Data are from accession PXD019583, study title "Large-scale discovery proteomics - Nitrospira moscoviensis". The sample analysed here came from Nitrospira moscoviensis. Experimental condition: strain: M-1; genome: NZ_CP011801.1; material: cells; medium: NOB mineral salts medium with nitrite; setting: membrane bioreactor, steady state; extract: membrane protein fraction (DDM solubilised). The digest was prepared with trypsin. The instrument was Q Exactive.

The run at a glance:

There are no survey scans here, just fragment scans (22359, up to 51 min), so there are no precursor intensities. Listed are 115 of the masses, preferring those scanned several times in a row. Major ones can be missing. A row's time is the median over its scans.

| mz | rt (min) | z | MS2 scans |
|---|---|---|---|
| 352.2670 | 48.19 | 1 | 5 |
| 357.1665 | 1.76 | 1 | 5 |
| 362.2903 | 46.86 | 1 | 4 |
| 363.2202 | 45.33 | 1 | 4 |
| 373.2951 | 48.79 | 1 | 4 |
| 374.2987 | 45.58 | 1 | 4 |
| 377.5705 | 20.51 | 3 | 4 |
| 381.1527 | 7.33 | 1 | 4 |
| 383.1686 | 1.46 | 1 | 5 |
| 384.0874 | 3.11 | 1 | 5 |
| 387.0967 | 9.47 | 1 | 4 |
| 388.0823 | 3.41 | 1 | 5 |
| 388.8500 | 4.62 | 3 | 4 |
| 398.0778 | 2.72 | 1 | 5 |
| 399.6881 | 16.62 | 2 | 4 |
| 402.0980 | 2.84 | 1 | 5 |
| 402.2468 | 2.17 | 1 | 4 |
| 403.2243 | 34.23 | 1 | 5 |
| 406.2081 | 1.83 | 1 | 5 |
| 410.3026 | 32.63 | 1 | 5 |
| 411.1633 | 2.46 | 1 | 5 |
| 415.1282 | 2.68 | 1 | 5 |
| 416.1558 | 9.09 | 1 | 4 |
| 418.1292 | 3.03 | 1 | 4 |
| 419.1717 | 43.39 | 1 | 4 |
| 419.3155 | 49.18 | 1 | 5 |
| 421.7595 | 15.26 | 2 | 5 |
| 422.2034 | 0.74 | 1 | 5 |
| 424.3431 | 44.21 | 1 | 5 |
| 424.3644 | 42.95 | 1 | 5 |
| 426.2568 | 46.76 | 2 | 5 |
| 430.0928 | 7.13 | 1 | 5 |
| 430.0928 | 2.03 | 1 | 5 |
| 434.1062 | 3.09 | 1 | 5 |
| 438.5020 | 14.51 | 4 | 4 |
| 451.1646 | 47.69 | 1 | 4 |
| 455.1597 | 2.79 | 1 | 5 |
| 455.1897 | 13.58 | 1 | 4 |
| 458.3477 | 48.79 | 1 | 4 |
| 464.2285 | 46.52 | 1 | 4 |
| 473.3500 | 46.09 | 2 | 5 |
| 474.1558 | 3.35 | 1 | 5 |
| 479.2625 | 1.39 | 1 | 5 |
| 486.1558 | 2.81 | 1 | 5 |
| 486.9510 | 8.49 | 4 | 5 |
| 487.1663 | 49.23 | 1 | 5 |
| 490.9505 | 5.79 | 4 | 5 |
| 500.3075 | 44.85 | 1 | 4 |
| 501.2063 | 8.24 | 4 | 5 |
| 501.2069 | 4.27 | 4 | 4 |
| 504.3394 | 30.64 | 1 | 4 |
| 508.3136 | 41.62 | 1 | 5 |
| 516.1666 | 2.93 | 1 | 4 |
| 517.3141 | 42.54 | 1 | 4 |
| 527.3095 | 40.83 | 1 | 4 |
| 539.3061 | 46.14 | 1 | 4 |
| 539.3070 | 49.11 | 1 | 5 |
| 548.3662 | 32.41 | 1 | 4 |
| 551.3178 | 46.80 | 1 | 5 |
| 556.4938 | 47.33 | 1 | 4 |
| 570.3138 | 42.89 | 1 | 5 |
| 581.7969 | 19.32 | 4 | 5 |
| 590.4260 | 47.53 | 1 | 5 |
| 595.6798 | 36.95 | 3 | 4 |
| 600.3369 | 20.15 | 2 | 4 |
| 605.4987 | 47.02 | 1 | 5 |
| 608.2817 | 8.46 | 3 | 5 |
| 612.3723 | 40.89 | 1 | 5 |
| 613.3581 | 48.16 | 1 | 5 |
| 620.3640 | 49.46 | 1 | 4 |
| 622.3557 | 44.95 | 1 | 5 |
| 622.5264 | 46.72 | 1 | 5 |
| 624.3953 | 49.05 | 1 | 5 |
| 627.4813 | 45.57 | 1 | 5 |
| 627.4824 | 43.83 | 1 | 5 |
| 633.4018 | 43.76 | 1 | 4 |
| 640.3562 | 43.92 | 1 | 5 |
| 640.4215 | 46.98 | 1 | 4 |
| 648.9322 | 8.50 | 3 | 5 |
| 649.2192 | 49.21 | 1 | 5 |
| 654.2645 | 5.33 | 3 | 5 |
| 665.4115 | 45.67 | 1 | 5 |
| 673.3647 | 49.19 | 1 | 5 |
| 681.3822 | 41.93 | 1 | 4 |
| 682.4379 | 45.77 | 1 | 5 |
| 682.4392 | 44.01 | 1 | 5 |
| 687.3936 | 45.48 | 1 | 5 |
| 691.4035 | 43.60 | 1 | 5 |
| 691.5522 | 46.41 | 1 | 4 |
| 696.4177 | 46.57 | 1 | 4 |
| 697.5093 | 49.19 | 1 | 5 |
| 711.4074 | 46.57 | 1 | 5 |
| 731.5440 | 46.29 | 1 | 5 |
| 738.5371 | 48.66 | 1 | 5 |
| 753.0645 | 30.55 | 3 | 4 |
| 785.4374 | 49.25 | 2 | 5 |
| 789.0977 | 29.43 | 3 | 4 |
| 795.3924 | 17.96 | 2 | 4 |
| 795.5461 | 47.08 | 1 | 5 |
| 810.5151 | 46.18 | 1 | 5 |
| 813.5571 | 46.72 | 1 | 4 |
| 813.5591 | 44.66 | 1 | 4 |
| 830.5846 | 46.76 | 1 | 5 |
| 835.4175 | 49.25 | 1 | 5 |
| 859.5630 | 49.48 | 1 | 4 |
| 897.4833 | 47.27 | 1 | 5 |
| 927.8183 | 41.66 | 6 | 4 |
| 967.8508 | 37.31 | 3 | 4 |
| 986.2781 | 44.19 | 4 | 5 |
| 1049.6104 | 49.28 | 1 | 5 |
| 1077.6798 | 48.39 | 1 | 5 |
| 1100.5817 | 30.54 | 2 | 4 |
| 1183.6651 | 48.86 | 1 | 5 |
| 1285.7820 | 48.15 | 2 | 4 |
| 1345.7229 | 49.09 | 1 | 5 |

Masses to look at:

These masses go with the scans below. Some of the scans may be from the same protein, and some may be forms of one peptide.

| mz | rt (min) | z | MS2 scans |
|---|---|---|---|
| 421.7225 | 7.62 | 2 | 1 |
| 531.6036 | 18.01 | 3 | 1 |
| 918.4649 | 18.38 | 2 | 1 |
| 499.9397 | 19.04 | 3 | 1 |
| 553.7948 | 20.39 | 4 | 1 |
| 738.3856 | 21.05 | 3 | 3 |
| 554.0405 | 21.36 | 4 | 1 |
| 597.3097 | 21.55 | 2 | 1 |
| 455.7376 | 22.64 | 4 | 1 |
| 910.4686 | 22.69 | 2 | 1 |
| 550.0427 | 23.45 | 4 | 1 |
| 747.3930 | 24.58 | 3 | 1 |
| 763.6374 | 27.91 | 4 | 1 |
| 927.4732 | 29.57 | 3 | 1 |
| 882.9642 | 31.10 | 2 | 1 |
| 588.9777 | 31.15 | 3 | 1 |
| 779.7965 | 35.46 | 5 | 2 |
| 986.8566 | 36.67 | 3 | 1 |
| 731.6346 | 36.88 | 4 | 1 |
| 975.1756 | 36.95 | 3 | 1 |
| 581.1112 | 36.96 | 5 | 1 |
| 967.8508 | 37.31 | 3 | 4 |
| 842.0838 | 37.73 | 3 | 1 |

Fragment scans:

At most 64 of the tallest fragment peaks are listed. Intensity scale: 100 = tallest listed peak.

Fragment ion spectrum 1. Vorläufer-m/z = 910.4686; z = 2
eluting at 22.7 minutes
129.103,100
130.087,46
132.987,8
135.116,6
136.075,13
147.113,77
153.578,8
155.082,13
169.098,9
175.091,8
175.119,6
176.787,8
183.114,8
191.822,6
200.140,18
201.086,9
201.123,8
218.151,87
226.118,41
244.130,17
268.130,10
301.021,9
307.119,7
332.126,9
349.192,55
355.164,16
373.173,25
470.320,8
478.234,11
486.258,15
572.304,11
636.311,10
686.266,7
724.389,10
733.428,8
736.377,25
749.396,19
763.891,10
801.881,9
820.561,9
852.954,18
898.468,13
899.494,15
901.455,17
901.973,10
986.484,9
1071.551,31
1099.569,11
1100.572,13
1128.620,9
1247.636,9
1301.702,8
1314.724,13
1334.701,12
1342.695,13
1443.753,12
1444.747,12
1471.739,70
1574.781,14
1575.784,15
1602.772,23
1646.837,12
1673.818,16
Leading candidate: DKELSGLRGDLSAEMAK (confident)
Source protein: Putative Outer membrane protein, OmpA/MotB family (NITMOv2_0198, A0A0K2G6R5)
Interpreted peaks:
129.103,y_1-H2O
130.087,y_1-NH3
147.113,y_1
200.140,y_2-H2O
201.086,internal AE
201.123,y_2-NH3
218.151,y_2
226.118,b_2-H2O
244.130,b_2
332.126,internal AEM
349.192,y_3
355.164,b_3-H2O
373.173,b_3
478.234,y_4
486.258,b_4
636.311,y_6
724.389,y_14++
736.377,b_14++
749.396,y_7
852.954,y_16++
899.494,b_8
901.455,parent-H2O++
1071.551,b_10
1247.636,y_12
1342.695,b_13
1443.753,a_14
1444.747,a_14 isotope
1471.739,b_14
1574.781,a_15
1575.784,a_15 isotope
1602.772,b_15
1673.818,b_16

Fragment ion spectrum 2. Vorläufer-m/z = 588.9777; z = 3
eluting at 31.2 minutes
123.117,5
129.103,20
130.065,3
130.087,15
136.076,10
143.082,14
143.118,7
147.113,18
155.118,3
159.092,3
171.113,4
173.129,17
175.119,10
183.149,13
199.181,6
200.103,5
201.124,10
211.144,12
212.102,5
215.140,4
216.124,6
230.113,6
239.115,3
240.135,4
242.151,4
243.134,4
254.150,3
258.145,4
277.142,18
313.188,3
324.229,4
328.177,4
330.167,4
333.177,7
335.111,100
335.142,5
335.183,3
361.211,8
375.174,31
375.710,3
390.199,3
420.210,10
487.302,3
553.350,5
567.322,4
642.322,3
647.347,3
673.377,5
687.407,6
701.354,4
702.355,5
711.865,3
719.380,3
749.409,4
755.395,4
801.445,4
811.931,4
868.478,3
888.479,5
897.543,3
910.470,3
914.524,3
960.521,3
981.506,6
Leading candidate: unassigned

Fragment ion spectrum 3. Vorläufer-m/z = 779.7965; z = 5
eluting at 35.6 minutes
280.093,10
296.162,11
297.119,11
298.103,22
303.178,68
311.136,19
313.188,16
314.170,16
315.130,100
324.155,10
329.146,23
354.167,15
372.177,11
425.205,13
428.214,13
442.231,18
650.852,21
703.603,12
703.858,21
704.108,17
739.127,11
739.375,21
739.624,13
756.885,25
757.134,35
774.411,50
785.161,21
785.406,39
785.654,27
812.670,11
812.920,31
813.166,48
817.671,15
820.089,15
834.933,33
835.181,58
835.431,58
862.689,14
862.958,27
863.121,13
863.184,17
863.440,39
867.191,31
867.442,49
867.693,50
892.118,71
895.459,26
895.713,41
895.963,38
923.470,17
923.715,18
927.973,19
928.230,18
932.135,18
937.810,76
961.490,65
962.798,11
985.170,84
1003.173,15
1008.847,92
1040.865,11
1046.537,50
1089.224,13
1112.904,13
Leading candidate: NAELEAQLAAAHSEASGLLTASGERDRLAADLSAAEQR isolated at M+2 (fairly confident)
Source protein: Putative Outer membrane protein, OmpA/MotB family (NITMOv2_0198, A0A0K2G6R5)
Interpreted peaks:
296.162,internal AEL-H2O
297.119,b_3-H2O
298.103,b_3-NH3
303.178,y_2
311.136,internal EAQ-H2O
313.188,internal AQL
314.170,internal AEL
315.130,b_3
329.146,internal EAQ
354.167,internal ELE-H2O
372.177,internal ELE
428.214,b_4
442.231,internal LEAQ
650.852,y_12++
774.411,y_7
820.089,y_24+++
892.118,y_26+++
937.810,y_27+++
961.490,y_28+++
985.170,y_29+++
1008.847,y_30+++
1046.537,y_31+++
1089.224,y_32+++
1112.904,y_33+++

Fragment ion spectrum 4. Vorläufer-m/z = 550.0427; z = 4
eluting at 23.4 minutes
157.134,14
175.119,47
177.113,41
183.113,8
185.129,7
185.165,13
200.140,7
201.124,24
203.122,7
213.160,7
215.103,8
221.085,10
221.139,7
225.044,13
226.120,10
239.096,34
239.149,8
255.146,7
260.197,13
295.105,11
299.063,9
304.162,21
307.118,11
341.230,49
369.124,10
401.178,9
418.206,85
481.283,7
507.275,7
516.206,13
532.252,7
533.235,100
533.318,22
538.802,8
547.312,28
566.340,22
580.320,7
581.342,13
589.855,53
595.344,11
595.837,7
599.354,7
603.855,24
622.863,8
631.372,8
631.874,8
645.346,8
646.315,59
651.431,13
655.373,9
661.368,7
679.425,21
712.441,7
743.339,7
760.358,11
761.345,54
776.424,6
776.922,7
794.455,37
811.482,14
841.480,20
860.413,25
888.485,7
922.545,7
Leading candidate: ALRPQIDKGNIMVDLN[Deamidated]NER (fairly confident)
Source protein: Putative Outer membrane protein, OmpA/MotB family (NITMOv2_0198, A0A0K2G6R5)
Interpreted peaks:
157.134,a_2
175.119,y_1
185.129,b_2
215.103,internal VD
226.120,internal PQ
304.162,y_2
341.230,b_3
401.178,y_3-NH3
418.206,y_3
481.283,b_9-H2O++
516.206,y_4-NH3
533.235,y_4
538.802,b_10-NH3++
547.312,b_10++
566.340,b_5
595.344,b_11-NH3++
603.855,b_11++
646.315,y_5
651.431,a_6
679.425,b_6
743.339,y_6-H2O
761.345,y_6
776.424,b_14++
776.922,b_14++ isotope
794.455,b_7
860.413,y_7
922.545,b_8

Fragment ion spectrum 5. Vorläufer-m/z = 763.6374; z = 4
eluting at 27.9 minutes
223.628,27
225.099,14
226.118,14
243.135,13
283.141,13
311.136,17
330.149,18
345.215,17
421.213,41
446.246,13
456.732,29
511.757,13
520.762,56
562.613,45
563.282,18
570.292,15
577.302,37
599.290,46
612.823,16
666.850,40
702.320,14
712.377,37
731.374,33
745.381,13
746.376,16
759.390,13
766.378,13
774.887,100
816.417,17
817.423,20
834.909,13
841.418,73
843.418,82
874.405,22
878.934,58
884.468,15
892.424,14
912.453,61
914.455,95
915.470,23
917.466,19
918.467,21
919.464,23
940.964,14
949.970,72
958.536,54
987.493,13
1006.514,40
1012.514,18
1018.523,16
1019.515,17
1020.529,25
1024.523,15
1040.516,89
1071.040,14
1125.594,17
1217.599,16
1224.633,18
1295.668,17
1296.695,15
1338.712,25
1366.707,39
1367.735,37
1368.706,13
Leading candidate: QRNAELEAQLAAAHSEASGLLTASGERDR (fairly confident)
Source protein: Putative Outer membrane protein, OmpA/MotB family (NITMOv2_0198, A0A0K2G6R5)
Interpreted peaks:
223.628,y_3++
225.099,internal HS
243.135,internal EL
421.213,b_7++
446.246,y_3
456.732,b_8++
511.757,b_9-H2O++
520.762,b_9++
562.613,y_16+++
577.302,b_10++
599.290,b_5
612.823,b_11++
666.850,y_13++
702.320,y_6-NH3
712.377,b_6
731.374,y_14++
759.390,parent-NH3++++
766.378,y_15-NH3++
774.887,y_15++
834.909,y_16-NH3++
841.418,b_7
843.418,y_16++
874.405,y_8-NH3
878.934,y_17++
912.453,b_8
914.455,y_18++
940.964,y_19-H2O++
949.970,y_19++
987.493,y_9-NH3
1006.514,y_20++
1012.514,a_9
1024.523,b_20++
1040.516,b_9
1224.633,b_11
1295.668,b_12
1338.712,a_13
1366.707,b_13

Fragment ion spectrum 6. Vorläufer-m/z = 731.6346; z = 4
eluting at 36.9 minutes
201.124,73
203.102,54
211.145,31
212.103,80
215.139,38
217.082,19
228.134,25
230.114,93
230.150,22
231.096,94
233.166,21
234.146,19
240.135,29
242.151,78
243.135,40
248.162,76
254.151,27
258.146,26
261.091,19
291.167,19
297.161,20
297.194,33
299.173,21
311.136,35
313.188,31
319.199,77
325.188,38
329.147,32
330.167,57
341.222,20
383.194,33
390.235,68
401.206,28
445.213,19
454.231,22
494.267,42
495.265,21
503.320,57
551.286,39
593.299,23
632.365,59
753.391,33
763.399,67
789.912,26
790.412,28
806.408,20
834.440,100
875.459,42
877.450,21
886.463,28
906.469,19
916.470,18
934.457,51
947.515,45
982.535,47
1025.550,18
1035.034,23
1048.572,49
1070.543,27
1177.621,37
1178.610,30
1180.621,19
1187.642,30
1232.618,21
Leading candidate: unassigned

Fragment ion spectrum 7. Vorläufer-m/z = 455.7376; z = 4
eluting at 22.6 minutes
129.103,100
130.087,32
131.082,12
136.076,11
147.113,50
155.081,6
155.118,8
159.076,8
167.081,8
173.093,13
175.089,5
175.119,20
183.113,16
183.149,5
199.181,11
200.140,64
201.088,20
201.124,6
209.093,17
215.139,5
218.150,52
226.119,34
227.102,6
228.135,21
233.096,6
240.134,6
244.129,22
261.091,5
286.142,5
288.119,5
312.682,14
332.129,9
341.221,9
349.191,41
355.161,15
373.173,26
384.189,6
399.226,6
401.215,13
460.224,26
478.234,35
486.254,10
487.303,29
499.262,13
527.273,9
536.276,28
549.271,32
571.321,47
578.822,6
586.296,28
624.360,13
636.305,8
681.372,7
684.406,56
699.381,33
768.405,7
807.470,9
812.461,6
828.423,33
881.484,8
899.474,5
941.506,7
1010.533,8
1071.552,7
The same neutral mass as scan 1, in a different charge state and at about the same time. Shared peaks include that scan's b_3, b_4, b_10, y_1, y_2, y_3, y_4 and y_6.
Leading candidate: DKELSGLRGDLSAEMAK (confident)
Source protein: Putative Outer membrane protein, OmpA/MotB family (NITMOv2_0198, A0A0K2G6R5)
Interpreted peaks:
129.103,y_1-H2O
130.087,y_1-NH3
147.113,y_1
200.140,y_2-H2O
201.124,y_2-NH3
218.150,y_2
226.119,b_2-H2O
227.102,b_2-NH3
244.129,b_2
286.142,internal GDL
288.119,internal SAE
332.129,internal AEM
349.191,y_3
355.161,b_3-H2O
373.173,b_3
460.224,y_4-H2O
478.234,y_4
486.254,b_4
527.273,b_10-H2O++
536.276,b_10++
549.271,y_5
636.305,y_6
881.484,b_8-H2O
1071.552,b_10

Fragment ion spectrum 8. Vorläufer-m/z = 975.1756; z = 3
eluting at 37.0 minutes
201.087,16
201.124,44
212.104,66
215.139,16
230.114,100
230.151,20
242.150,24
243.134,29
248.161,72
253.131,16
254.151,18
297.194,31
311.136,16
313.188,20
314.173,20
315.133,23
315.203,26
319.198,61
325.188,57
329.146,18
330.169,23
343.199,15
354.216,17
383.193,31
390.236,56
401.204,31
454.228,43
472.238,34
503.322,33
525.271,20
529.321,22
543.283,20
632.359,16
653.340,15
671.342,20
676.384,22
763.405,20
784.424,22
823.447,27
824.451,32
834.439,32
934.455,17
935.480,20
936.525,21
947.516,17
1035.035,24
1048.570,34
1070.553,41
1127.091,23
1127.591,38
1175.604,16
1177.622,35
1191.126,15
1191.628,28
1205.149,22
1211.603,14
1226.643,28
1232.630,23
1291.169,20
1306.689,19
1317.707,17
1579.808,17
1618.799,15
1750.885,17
Leading candidate: unidentified

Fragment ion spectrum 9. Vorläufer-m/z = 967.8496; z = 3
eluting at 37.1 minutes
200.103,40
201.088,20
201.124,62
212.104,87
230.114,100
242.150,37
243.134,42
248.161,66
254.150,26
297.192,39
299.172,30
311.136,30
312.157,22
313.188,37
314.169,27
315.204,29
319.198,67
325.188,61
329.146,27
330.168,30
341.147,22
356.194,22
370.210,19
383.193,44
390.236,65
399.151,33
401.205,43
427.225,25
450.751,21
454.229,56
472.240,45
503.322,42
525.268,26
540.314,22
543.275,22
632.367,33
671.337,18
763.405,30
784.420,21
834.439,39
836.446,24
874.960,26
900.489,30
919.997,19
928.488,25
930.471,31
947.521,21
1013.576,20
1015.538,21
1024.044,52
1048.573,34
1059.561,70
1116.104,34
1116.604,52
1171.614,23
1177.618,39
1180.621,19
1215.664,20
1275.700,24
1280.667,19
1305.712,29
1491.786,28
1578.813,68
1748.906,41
Leading candidate: AASLEAQLAGLQGISGEKETLAMELAATK (confident)
Source protein: Putative Outer membrane protein, OmpA/MotB family (NITMOv2_0198, A0A0K2G6R5)
Interpreted peaks:
200.103,internal AQ
201.088,internal EA
201.124,internal SL
212.104,b_3-H2O
230.114,b_3
242.150,internal QL
243.134,internal LE
248.161,y_2
299.172,internal GLQ
311.136,internal EAQ-H2O
312.157,internal SLE-H2O
313.188,internal AQL
319.198,y_3
325.188,b_4-H2O
329.146,internal EAQ
330.168,internal SLE
356.194,internal GLQG
370.210,internal QLAG
390.236,y_4
401.205,internal ASLE
454.229,b_5-H2O
472.240,b_5
503.322,y_5
525.268,b_6-H2O
543.275,b_6
632.367,y_6
671.337,b_7
763.405,y_7
784.420,b_8
834.439,y_8
874.960,y_17++
930.471,y_18-NH3++
947.521,y_9
1015.538,y_20-NH3++
1024.044,y_20++
1048.573,y_10
1059.561,y_21++
1116.104,y_22++
1116.604,y_22++ isotope
1171.614,y_23-NH3++
1177.618,y_11
1215.664,y_24++
1305.712,y_12
1491.786,y_14
1578.813,y_15
1748.906,y_17

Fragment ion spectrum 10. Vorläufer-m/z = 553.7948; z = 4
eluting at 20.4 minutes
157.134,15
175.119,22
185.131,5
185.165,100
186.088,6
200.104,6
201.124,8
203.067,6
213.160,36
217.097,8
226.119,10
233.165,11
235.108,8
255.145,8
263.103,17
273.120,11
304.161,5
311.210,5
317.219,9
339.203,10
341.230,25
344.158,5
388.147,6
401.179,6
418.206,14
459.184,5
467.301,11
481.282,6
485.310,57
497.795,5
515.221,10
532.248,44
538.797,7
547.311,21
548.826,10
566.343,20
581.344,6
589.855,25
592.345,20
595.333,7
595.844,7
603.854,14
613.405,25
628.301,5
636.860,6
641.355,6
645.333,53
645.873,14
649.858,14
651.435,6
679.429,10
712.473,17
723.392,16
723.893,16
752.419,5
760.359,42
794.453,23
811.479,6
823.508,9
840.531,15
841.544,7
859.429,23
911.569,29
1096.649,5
Compared with scan 4, the neutral mass is about 15.01 Da heavier. Recurring here: scan 4's b_5, b_6, b_7, b_10++, b_11++, y_1, y_2 and y_3.
Leading candidate: ALRPQIDKGNIM[Oxidation]VDLNNER (confident)
Source protein: Putative Outer membrane protein, OmpA/MotB family (NITMOv2_0198, A0A0K2G6R5)
Interpreted peaks:
157.134,a_2
175.119,y_1
185.131,b_2
304.161,y_2
339.203,internal PQI
341.230,b_3
401.179,y_3-NH3
418.206,y_3
481.282,b_9-H2O++
515.221,y_4-NH3
532.248,y_4
538.797,b_10-NH3++
547.311,b_10++
566.343,b_5
603.854,b_11++
628.301,y_5-NH3
645.333,y_5
651.435,a_6
679.429,b_6
760.359,y_6
794.453,b_7
859.429,y_7
Looks chimeric with: VLFDSGQAQVKPAGLK (3+, m/z 553.32): b_2 213.160, y_3 317.219, y_5 485.310, y_6 613.405, y_7 712.473, y_8 840.531, y_9 911.569, y_11 1096.649

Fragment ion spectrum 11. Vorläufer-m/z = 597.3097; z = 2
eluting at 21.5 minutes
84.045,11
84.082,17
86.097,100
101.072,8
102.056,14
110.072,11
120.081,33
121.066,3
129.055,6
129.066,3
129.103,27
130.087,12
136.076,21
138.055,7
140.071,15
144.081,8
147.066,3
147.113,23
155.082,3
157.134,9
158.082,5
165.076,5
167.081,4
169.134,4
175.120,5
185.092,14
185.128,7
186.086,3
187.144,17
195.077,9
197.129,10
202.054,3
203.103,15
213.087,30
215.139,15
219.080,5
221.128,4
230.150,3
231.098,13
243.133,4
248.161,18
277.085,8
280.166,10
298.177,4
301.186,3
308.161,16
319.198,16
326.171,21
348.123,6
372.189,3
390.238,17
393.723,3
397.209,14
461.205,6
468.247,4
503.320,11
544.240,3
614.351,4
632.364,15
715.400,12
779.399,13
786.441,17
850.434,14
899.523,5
Relative to scan 9, the neutral mass is about 1707.92 Da lighter. Shared peaks include that scan's y_2, y_3, y_4, y_5 and y_6.
Leading candidate: ETLAM[Oxidation]ELAATK (confident)
Source protein: Putative Outer membrane protein, OmpA/MotB family (NITMOv2_0198, A0A0K2G6R5)
Interpreted peaks:
84.045,immonium E-H2O
84.082,immonium K-NH3
86.097,immonium L/I
102.056,a_1
129.103,y_1-H2O
130.087,y_1-NH3
147.113,y_1
157.134,internal LA-CO
185.128,internal LA
187.144,internal TL-CO
197.129,internal TL-H2O
203.103,a_2
213.087,b_2-H2O
215.139,internal TL
219.080,internal AM[Oxidation]
230.150,y_2-H2O
231.098,b_2
243.133,internal EL
248.161,y_2
277.085,internal M[Oxidation]E
301.186,y_3-H2O
319.198,y_3
326.171,b_3-H2O
348.123,internal AM[Oxidation]E
390.238,y_4
397.209,b_4-H2O
461.205,internal LAM[Oxidation]E
503.320,y_5
544.240,b_5-H2O
614.351,y_6-H2O
632.364,y_6
715.400,y_7-CH4SO
779.399,y_7
786.441,y_8-CH4SO
850.434,y_8
899.523,y_9-CH4SO

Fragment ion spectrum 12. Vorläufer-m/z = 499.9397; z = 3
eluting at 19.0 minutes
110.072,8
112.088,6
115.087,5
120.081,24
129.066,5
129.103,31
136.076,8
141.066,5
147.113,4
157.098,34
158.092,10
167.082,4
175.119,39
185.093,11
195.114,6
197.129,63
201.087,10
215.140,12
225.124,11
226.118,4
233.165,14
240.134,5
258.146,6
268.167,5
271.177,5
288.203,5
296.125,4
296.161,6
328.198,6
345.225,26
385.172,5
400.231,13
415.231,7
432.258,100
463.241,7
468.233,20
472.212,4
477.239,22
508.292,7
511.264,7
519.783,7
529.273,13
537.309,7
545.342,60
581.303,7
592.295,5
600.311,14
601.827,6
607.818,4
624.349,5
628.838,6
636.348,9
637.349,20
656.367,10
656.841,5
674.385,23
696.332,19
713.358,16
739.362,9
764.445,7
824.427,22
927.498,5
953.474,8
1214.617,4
Leading candidate: [Gln->pyro-Glu]-QLAERDKELSGLR (confident)
Source protein: Putative Outer membrane protein, OmpA/MotB family (NITMOv2_0198, A0A0K2G6R5)
Interpreted peaks:
112.088,immonium R-NH3
158.092,y_1-NH3
175.119,y_1
197.129,a_2
201.087,internal AE
225.124,b_2
240.134,internal KE-H2O
258.146,internal KE
268.167,a_3
271.177,y_2-NH3
288.203,y_2
296.161,b_3
328.198,y_3-NH3
345.225,y_3
400.231,internal RDK
415.231,y_4-NH3
432.258,y_4
468.233,b_8-H2O++
477.239,b_8++
529.273,internal ERDK
537.309,y_9++
545.342,y_5
581.303,b_5
601.827,y_10++
628.838,y_11-NH3++
637.349,y_11++
674.385,y_6
696.332,b_6
824.427,b_7
953.474,b_8
Looks chimeric with: SPPSEAYKQFVSR (3+, m/z 499.26): b_2 185.093, y_4 508.292, y_5 636.348, y_6 764.445, y_10 1214.617

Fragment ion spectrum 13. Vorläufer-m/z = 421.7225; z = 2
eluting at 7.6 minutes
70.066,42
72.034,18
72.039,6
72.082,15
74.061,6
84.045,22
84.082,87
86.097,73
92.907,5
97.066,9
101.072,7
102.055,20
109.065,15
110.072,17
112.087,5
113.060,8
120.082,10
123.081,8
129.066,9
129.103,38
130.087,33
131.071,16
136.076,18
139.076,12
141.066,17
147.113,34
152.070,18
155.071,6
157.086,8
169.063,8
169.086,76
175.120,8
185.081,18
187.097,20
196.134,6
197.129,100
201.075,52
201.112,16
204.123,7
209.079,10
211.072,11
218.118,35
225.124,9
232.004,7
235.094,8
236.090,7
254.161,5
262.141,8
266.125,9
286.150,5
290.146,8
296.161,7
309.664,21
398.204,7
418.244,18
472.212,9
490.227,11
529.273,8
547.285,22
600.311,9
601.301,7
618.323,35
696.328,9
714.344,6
Relative to scan 12, this peptide measures about 655.37 Da lighter. Shared peaks include that scan's b_2, b_3 and b_6. Moved by the same mass, divided by the ion's charge: scan 12's y_11++ to 309.664 (y_5++ here).
Leading candidate: [Gln->pyro-Glu]-QLAERDK (confident)
Source protein: Putative Outer membrane protein, OmpA/MotB family (NITMOv2_0198, A0A0K2G6R5)
Interpreted peaks:
84.045,a_1
84.082,immonium K-NH3
86.097,immonium L/I
101.072,immonium Q
102.055,immonium E
112.087,immonium R-NH3
129.103,y_1-H2O
130.087,y_1-NH3
147.113,y_1
197.129,a_2
225.124,b_2
262.141,y_2
296.161,b_3
309.664,y_5++
418.244,y_3
529.273,y_4-H2O
547.285,y_4
600.311,y_5-H2O
601.301,y_5-NH3
618.323,y_5
696.328,b_6

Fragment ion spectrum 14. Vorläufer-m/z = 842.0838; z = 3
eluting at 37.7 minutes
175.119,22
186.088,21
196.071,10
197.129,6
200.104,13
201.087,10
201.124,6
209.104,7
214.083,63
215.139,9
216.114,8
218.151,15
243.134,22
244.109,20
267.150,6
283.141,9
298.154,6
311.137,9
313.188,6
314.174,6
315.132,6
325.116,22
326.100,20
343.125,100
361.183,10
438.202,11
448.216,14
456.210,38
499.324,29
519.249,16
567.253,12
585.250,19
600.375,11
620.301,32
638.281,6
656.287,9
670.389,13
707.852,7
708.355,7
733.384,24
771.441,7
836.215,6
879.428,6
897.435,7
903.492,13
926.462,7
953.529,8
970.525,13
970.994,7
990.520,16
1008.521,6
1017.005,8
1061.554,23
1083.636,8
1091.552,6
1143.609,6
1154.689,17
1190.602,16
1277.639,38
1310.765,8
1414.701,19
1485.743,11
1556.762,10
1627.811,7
Leading candidate: [Formyl]-NAELEAQLAAAHSEASGLLTASGER (fairly confident)
Source protein: Putative Outer membrane protein, OmpA/MotB family (NITMOv2_0198, A0A0K2G6R5)
Interpreted peaks:
175.119,y_1
186.088,a_2
196.071,b_2-H2O
197.129,internal LT-H2O
200.104,internal AQ
201.087,internal AE
209.104,internal AH
214.083,b_2
215.139,internal LT
243.134,internal EL
313.188,internal AQL
314.174,internal AEL
315.132,a_3
325.116,b_3-H2O
326.100,b_3-NH3
343.125,b_3
361.183,y_3
438.202,b_4-H2O
448.216,y_4
456.210,b_4
519.249,y_5
585.250,b_5
620.301,y_6
638.281,b_6-H2O
656.287,b_6
707.852,y_14++
708.355,y_14++ isotope
733.384,y_7
879.428,b_8-H2O
897.435,b_8
903.492,y_9
926.462,y_19-NH3++
990.520,y_10
1061.554,y_11
1091.552,y_22++
1190.602,y_12
1277.639,y_13
1414.701,y_14
1485.743,y_15
1556.762,y_16
1627.811,y_17

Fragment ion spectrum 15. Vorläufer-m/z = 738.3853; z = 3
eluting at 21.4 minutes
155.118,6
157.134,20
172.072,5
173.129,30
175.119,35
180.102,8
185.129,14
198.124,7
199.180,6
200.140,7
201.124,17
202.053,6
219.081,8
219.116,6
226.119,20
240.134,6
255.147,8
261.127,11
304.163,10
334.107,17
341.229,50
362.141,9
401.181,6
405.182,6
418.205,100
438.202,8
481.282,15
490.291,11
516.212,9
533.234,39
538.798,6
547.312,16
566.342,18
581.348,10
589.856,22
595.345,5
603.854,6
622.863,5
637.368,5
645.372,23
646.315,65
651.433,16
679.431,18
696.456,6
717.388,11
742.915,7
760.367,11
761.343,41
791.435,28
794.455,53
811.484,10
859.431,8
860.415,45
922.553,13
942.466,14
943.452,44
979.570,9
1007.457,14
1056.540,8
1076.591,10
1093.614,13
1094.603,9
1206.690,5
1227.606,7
Against scan 10, this peptide measures about 0.98 Da heavier. The peaks in common include that scan's b_5, b_6, b_7, b_10++, b_11++, y_1, y_2 and y_3. Moved by the same mass: scan 10's y_4 to 533.234, y_5 to 646.315, y_6 to 761.343, y_7 to 860.415.
Leading candidate: ALRPQIDKGNIM[Oxidation]VDLN[Deamidated]NER (confident)
Source protein: Putative Outer membrane protein, OmpA/MotB family (NITMOv2_0198, A0A0K2G6R5)
Interpreted peaks:
157.134,a_2
172.072,internal GN
175.119,y_1
185.129,b_2
198.124,internal PQ-CO
226.119,internal PQ
261.127,internal IM[Oxidation]
304.163,y_2
341.229,b_3
362.141,internal M[Oxidation]VD
401.181,y_3-NH3
418.205,y_3
481.282,b_9-H2O++
490.291,b_9++
516.212,y_4-NH3
533.234,y_4
538.798,b_10-NH3++
547.312,b_10++
566.342,b_5
595.345,b_11-NH3++
603.854,b_11++
646.315,y_5
651.433,a_6
679.431,b_6
761.343,y_6
794.455,b_7
860.415,y_7
922.553,b_8
943.452,y_8-CH4SO
979.570,b_9
1007.457,y_8
1056.540,y_9-CH4SO
1076.591,b_10-NH3
1093.614,b_10
1206.690,b_11
1227.606,y_11-CH4SO

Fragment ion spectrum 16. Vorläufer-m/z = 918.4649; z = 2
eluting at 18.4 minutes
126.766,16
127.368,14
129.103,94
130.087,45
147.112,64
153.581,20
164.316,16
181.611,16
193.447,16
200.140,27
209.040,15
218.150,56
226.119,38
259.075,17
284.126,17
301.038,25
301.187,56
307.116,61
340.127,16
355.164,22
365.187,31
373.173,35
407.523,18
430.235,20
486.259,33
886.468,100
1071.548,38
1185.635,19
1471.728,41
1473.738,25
Against scan 1, the neutral mass is about 15.99 Da heavier. Recurring here: scan 1's b_3, b_4, b_10, b_14, y_1 and y_2. Moved by the same mass: scan 1's y_3 to 365.187.
Leading candidate: DKELSGLRGDLSAEM[Oxidation]AK (fairly confident)
Source protein: Putative Outer membrane protein, OmpA/MotB family (NITMOv2_0198, A0A0K2G6R5)
Interpreted peaks:
129.103,y_1-H2O
130.087,y_1-NH3
147.112,y_1
200.140,y_2-H2O
218.150,y_2
226.119,b_2-H2O
301.187,y_3-CH4SO
355.164,b_3-H2O
365.187,y_3
373.173,b_3
486.259,b_4
886.468,parent-CH4SO++
1071.548,b_10
1471.728,b_14

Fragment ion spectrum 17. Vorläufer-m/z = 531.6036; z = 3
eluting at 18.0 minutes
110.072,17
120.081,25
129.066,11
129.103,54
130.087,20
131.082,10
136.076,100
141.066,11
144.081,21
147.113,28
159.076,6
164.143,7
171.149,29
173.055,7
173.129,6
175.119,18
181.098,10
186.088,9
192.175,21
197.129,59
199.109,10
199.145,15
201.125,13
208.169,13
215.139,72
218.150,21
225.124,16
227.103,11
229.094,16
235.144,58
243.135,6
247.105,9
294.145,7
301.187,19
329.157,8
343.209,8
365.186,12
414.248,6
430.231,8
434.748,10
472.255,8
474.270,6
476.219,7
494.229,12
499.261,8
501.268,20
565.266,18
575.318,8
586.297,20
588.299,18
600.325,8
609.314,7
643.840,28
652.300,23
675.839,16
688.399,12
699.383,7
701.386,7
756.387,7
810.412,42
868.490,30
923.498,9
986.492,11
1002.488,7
Relative to scan 16, this peptide measures about 243.13 Da lighter. Recurring here: that scan's y_1, y_2 and y_3. Moved by the same mass: that scan's b_4 to 243.135 (b_2 here).
Leading candidate: ELSGLRGDLSAEM[Oxidation]AK (confident)
Source protein: Putative Outer membrane protein, OmpA/MotB family (NITMOv2_0198, A0A0K2G6R5)
Interpreted peaks:
129.103,y_1-H2O
130.087,y_1-NH3
147.113,y_1
201.125,y_2-NH3
215.139,a_2
218.150,y_2
225.124,b_2-H2O
243.135,b_2
301.187,y_3-CH4SO
329.157,internal RGD
365.186,y_3
414.248,internal SGLR
430.231,y_4-CH4SO
476.219,y_4-H2O
494.229,y_4
501.268,y_5-CH4SO
565.266,y_5
588.299,y_6-CH4SO
643.840,y_13-CH4SO++
652.300,y_6
675.839,y_13++
701.386,y_7-CH4SO
810.412,b_8-H2O
923.498,b_9-H2O

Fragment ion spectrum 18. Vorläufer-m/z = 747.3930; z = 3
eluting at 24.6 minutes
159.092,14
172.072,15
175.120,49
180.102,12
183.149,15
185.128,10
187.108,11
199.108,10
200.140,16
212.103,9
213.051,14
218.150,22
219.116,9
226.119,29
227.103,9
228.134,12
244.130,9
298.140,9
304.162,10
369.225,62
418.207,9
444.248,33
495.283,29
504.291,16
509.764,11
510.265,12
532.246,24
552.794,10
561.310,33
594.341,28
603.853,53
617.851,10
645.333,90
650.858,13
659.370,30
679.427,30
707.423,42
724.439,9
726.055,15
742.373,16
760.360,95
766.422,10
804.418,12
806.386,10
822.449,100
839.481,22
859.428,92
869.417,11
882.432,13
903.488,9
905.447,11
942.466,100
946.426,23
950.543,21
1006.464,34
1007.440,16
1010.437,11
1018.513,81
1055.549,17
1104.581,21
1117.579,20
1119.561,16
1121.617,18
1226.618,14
Relative to scan 10, this peptide measures about 28.01 Da heavier. Shared peaks include scan 10's y_1, y_2, y_3, y_4, y_5, y_6 and y_7. Moved by the same mass, divided by the ion's charge: that scan's b_5 to 594.341, b_6 to 707.423, b_7 to 822.449, b_10++ to 561.310, b_11++ to 617.851.
Leading candidate: [Formyl]-ALRPQIDKGNIM[Oxidation]VDLNNER (fairly confident)
Source protein: Putative Outer membrane protein, OmpA/MotB family (NITMOv2_0198, A0A0K2G6R5)
Interpreted peaks:
172.072,internal GN
175.120,y_1
185.128,a_2
200.140,internal NI-CO
226.119,internal PQ
228.134,internal NI
244.130,internal DK
304.162,y_2
369.225,b_3
418.207,y_3
495.283,b_9-H2O++
504.291,b_9++
532.246,y_4
552.794,b_10-NH3++
561.310,b_10++
594.341,b_5
617.851,b_11++
645.333,y_5
679.427,a_6
707.423,b_6
726.055,parent-CH4SO+++
760.360,y_6
822.449,b_7
859.428,y_7
942.466,y_8-CH4SO
950.543,b_8
1006.464,y_8
1055.549,y_9-CH4SO
1104.581,b_10-NH3
1119.561,y_9
1121.617,b_10
1226.618,y_11-CH4SO

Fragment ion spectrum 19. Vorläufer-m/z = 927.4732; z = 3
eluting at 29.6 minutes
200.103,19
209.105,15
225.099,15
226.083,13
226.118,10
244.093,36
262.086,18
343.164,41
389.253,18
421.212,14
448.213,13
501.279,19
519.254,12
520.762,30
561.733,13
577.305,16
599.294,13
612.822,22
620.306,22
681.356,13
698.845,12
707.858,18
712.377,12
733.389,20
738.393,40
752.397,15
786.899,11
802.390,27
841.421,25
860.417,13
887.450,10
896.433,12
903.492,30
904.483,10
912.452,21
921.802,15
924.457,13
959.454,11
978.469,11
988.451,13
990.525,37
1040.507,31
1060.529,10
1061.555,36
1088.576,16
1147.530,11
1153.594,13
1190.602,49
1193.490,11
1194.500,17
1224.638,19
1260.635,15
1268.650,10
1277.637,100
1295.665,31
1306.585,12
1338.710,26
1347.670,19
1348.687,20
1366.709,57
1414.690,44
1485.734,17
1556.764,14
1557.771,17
Against scan 5, this peptide measures about 271.12 Da lighter. The peaks in common include that scan's b_8, b_9, b_9++, b_10++, b_11, b_11++, b_12 and b_13. Moved by the same mass, divided by the ion's charge: scan 5's y_16++ to 707.858 (y_14++ here).
Leading candidate: QRNAELEAQLAAAHSEASGLLTASGER (confident)
Source protein: Putative Outer membrane protein, OmpA/MotB family (NITMOv2_0198, A0A0K2G6R5)
Interpreted peaks:
200.103,internal AQ
209.105,internal AH
225.099,internal HS
421.212,b_7++
448.213,y_4
519.254,y_5
520.762,b_9++
577.305,b_10++
599.294,b_5
612.822,b_11++
620.306,y_6
698.845,y_14-H2O++
707.858,y_14++
712.377,b_6
733.389,y_7
752.397,b_14++
786.899,b_15-H2O++
841.421,b_7
860.417,b_16++
903.492,y_9
912.452,b_8
921.802,parent-NH3+++
959.454,b_19-NH3++
990.525,y_10
1040.507,b_9
1061.555,y_11
1153.594,b_10
1190.602,y_12
1224.638,b_11
1277.637,y_13
1295.665,b_12
1338.710,a_13
1348.687,b_13-H2O
1366.709,b_13
1414.690,y_14
1485.734,y_15
1556.764,y_16
1557.771,y_16 isotope

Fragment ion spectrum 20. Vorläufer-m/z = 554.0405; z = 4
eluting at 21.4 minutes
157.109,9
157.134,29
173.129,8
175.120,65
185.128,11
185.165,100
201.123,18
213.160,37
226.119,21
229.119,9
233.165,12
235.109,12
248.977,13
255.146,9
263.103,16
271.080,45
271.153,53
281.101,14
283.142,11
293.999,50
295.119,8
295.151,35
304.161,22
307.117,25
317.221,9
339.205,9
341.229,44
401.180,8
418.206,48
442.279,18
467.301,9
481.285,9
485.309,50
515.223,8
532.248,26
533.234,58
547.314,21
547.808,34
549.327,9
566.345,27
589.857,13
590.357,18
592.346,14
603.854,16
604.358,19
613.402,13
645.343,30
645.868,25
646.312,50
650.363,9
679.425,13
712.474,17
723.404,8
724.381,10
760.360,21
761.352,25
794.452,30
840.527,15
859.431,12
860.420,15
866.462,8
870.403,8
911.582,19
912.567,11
The same neutral mass as scan 15, in a different charge state and at about the same time. Shared peaks include that scan's b_11++, y_1, y_2, y_3, y_4, y_5, y_6 and y_7.
Leading candidate: ALRPQIDKGNIM[Oxidation]VDLN[Deamidated]NER (fairly confident)
Source protein: Putative Outer membrane protein, OmpA/MotB family (NITMOv2_0198, A0A0K2G6R5)
Interpreted peaks:
157.109,y_1-H2O
157.134,a_2
175.120,y_1
185.128,b_2
304.161,y_2
339.205,internal PQI
341.229,b_3
401.180,y_3-NH3
418.206,y_3
481.285,b_9-H2O++
515.223,y_4-H2O
533.234,y_4
547.314,b_10++
566.345,b_5
603.854,b_11++
604.358,b_11++ isotope
646.312,y_5
679.425,b_6
761.352,y_6
794.452,b_7
860.420,y_7

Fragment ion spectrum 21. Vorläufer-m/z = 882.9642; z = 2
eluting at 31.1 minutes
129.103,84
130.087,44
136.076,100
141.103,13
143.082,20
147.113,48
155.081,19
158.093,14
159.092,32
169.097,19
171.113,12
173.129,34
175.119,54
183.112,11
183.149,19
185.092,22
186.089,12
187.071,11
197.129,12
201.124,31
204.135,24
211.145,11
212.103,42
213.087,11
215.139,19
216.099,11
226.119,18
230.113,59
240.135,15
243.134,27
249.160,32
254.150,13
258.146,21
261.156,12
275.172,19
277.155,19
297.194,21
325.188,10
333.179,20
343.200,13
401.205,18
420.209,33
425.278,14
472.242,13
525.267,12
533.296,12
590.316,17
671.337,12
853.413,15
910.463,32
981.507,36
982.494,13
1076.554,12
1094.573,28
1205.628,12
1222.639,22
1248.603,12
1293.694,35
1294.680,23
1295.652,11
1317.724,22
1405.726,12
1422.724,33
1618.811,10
Leading candidate: unidentified

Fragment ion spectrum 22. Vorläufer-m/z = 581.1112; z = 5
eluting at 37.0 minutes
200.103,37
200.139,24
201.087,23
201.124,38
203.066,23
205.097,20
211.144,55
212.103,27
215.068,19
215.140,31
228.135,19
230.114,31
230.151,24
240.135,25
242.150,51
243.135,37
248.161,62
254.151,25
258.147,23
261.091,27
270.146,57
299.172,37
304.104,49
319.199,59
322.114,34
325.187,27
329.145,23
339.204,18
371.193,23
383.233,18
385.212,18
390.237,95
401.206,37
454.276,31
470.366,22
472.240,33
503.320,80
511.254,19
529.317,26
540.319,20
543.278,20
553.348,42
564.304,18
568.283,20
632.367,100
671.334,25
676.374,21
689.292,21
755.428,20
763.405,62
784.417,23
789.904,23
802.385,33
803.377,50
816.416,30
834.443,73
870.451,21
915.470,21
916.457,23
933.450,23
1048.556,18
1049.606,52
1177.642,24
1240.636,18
The same neutral mass as scan 9, in a different charge state and at about the same time. Recurring here: scan 9's y_2, y_3, y_4, y_5, y_6, y_7, y_8 and y_10.
Leading candidate: AASLEAQLAGLQGISGEKETLAMELAATK (confident)
Source protein: Putative Outer membrane protein, OmpA/MotB family (NITMOv2_0198, A0A0K2G6R5)
Interpreted peaks:
212.103,b_3-H2O
230.114,b_3
230.151,y_2-H2O
240.135,internal GIS-H2O
242.150,internal LAG
248.161,y_2
258.147,internal GIS
299.172,internal GLQ
319.199,y_3
325.187,b_4-H2O
329.145,internal EAQ
385.212,internal ELAA
390.237,y_4
401.206,internal ASLE
472.240,b_5
503.320,y_5
543.278,b_6
632.367,y_6
671.334,b_7
763.405,y_7
784.417,b_8
789.904,y_15++
834.443,y_8
1048.556,y_10

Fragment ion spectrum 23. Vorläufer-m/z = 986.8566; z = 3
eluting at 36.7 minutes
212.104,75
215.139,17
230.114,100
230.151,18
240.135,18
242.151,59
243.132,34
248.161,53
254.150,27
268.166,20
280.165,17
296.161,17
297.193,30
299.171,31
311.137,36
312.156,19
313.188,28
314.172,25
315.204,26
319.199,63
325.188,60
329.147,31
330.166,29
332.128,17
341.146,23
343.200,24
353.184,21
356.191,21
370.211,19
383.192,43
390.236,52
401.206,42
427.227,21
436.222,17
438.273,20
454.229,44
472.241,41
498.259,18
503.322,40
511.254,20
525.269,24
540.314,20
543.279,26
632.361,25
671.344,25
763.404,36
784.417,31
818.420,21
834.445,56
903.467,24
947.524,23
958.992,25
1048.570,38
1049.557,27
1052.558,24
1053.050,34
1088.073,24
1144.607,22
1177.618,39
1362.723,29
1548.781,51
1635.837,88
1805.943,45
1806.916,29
Relative to scan 9, this peptide measures about 57.02 Da heavier. Recurring here: that scan's y_4, y_5, y_6, y_7, y_8, y_9, y_10 and y_11. Shifted by that mass, divided by the ion's charge: that scan's y_12 to 1362.723, y_14 to 1548.781, y_15 to 1635.837, y_17 to 1805.943, y_17++ to 903.467.
Leading candidate: AASLEAQLAGLQGISGEK[Carbamidomethyl]ETLAMELAATK (fairly confident)
Source protein: Putative Outer membrane protein, OmpA/MotB family (NITMOv2_0198, A0A0K2G6R5)
Interpreted peaks:
212.104,b_3-H2O
215.139,internal TL
230.114,b_3
230.151,y_2-H2O
242.151,internal QL
243.132,internal LE
248.161,y_2
296.161,internal LEA-H2O
299.171,internal GLQ
311.137,internal EAQ-H2O
312.156,internal SLE-H2O
313.188,internal AQL
314.172,internal LEA
315.204,a_4
319.199,y_3
325.188,b_4-H2O
329.147,internal EAQ
330.166,internal SLE
332.128,internal AME
343.200,b_4
356.191,internal GLQG
370.211,internal QLAG
390.236,y_4
401.206,internal ASLE
454.229,b_5-H2O
472.241,b_5
503.322,y_5
525.269,b_6-H2O
543.279,b_6
632.361,y_6
671.344,b_7
763.404,y_7
784.417,b_8
818.420,y_15++
834.445,y_8
903.467,y_17++
947.524,y_9
958.992,y_18-NH3++
1048.570,y_10
1052.558,y_20++
1053.050,y_20++ isotope
1088.073,y_21++
1144.607,y_22++
1177.618,y_11
1362.723,y_12
1548.781,y_14
1635.837,y_15
1805.943,y_17

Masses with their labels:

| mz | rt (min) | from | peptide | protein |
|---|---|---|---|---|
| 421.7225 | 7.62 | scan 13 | [Gln->pyro-Glu]-QLAERDK | Putative Outer membrane protein, OmpA/MotB family (A0A0K2G6R5) |
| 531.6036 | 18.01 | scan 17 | ELSGLRGDLSAEM[Oxidation]AK | Putative Outer membrane protein, OmpA/MotB family (A0A0K2G6R5) |
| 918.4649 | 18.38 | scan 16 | DKELSGLRGDLSAEM[Oxidation]AK | Putative Outer membrane protein, OmpA/MotB family (A0A0K2G6R5) |
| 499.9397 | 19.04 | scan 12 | [Gln->pyro-Glu]-QLAERDKELSGLR | Putative Outer membrane protein, OmpA/MotB family (A0A0K2G6R5) |
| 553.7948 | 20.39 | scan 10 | ALRPQIDKGNIM[Oxidation]VDLNNER | Putative Outer membrane protein, OmpA/MotB family (A0A0K2G6R5) |
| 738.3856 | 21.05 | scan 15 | ALRPQIDKGNIM[Oxidation]VDLN[Deamidated]NER | Putative Outer membrane protein, OmpA/MotB family (A0A0K2G6R5) |
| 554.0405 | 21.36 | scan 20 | ALRPQIDKGNIM[Oxidation]VDLN[Deamidated]NER | Putative Outer membrane protein, OmpA/MotB family (A0A0K2G6R5) |
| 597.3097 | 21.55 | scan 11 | ETLAM[Oxidation]ELAATK | Putative Outer membrane protein, OmpA/MotB family (A0A0K2G6R5) |
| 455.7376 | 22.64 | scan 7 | DKELSGLRGDLSAEMAK | Putative Outer membrane protein, OmpA/MotB family (A0A0K2G6R5) |
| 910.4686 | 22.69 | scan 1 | DKELSGLRGDLSAEMAK | Putative Outer membrane protein, OmpA/MotB family (A0A0K2G6R5) |
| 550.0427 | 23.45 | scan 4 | ALRPQIDKGNIMVDLN[Deamidated]NER | Putative Outer membrane protein, OmpA/MotB family (A0A0K2G6R5) |
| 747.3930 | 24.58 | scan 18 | [Formyl]-ALRPQIDKGNIM[Oxidation]VDLNNER | Putative Outer membrane protein, OmpA/MotB family (A0A0K2G6R5) |
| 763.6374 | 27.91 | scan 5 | QRNAELEAQLAAAHSEASGLLTASGERDR | Putative Outer membrane protein, OmpA/MotB family (A0A0K2G6R5) |
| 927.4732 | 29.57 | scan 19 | QRNAELEAQLAAAHSEASGLLTASGER | Putative Outer membrane protein, OmpA/MotB family (A0A0K2G6R5) |
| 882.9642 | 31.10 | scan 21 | unknown | - |
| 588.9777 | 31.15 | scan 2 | unknown | - |
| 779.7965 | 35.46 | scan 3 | NAELEAQLAAAHSEASGLLTASGERDRLAADLSAAEQR isolated at M+2 | Putative Outer membrane protein, OmpA/MotB family (A0A0K2G6R5) |
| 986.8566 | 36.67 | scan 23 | AASLEAQLAGLQGISGEK[Carbamidomethyl]ETLAMELAATK | Putative Outer membrane protein, OmpA/MotB family (A0A0K2G6R5) |
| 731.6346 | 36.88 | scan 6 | unknown | - |
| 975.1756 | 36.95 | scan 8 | unknown | - |
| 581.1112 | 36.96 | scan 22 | AASLEAQLAGLQGISGEKETLAMELAATK | Putative Outer membrane protein, OmpA/MotB family (A0A0K2G6R5) |
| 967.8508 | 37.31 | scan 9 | AASLEAQLAGLQGISGEKETLAMELAATK | Putative Outer membrane protein, OmpA/MotB family (A0A0K2G6R5) |
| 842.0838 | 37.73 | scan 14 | [Formyl]-NAELEAQLAAAHSEASGLLTASGER | Putative Outer membrane protein, OmpA/MotB family (A0A0K2G6R5) |

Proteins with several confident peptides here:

- Scans 1, 3, 4, 5, 7, 9, 10, 11, 12, 13, 14, 15, 16, 17, 18, 19, 20, 22 and 23: 11 peptides of Putative Outer membrane protein, OmpA/MotB family (NITMOv2_0198, A0A0K2G6R5). These scans cover residues 170-238, 247-268 and 279-297 of its 415 residues.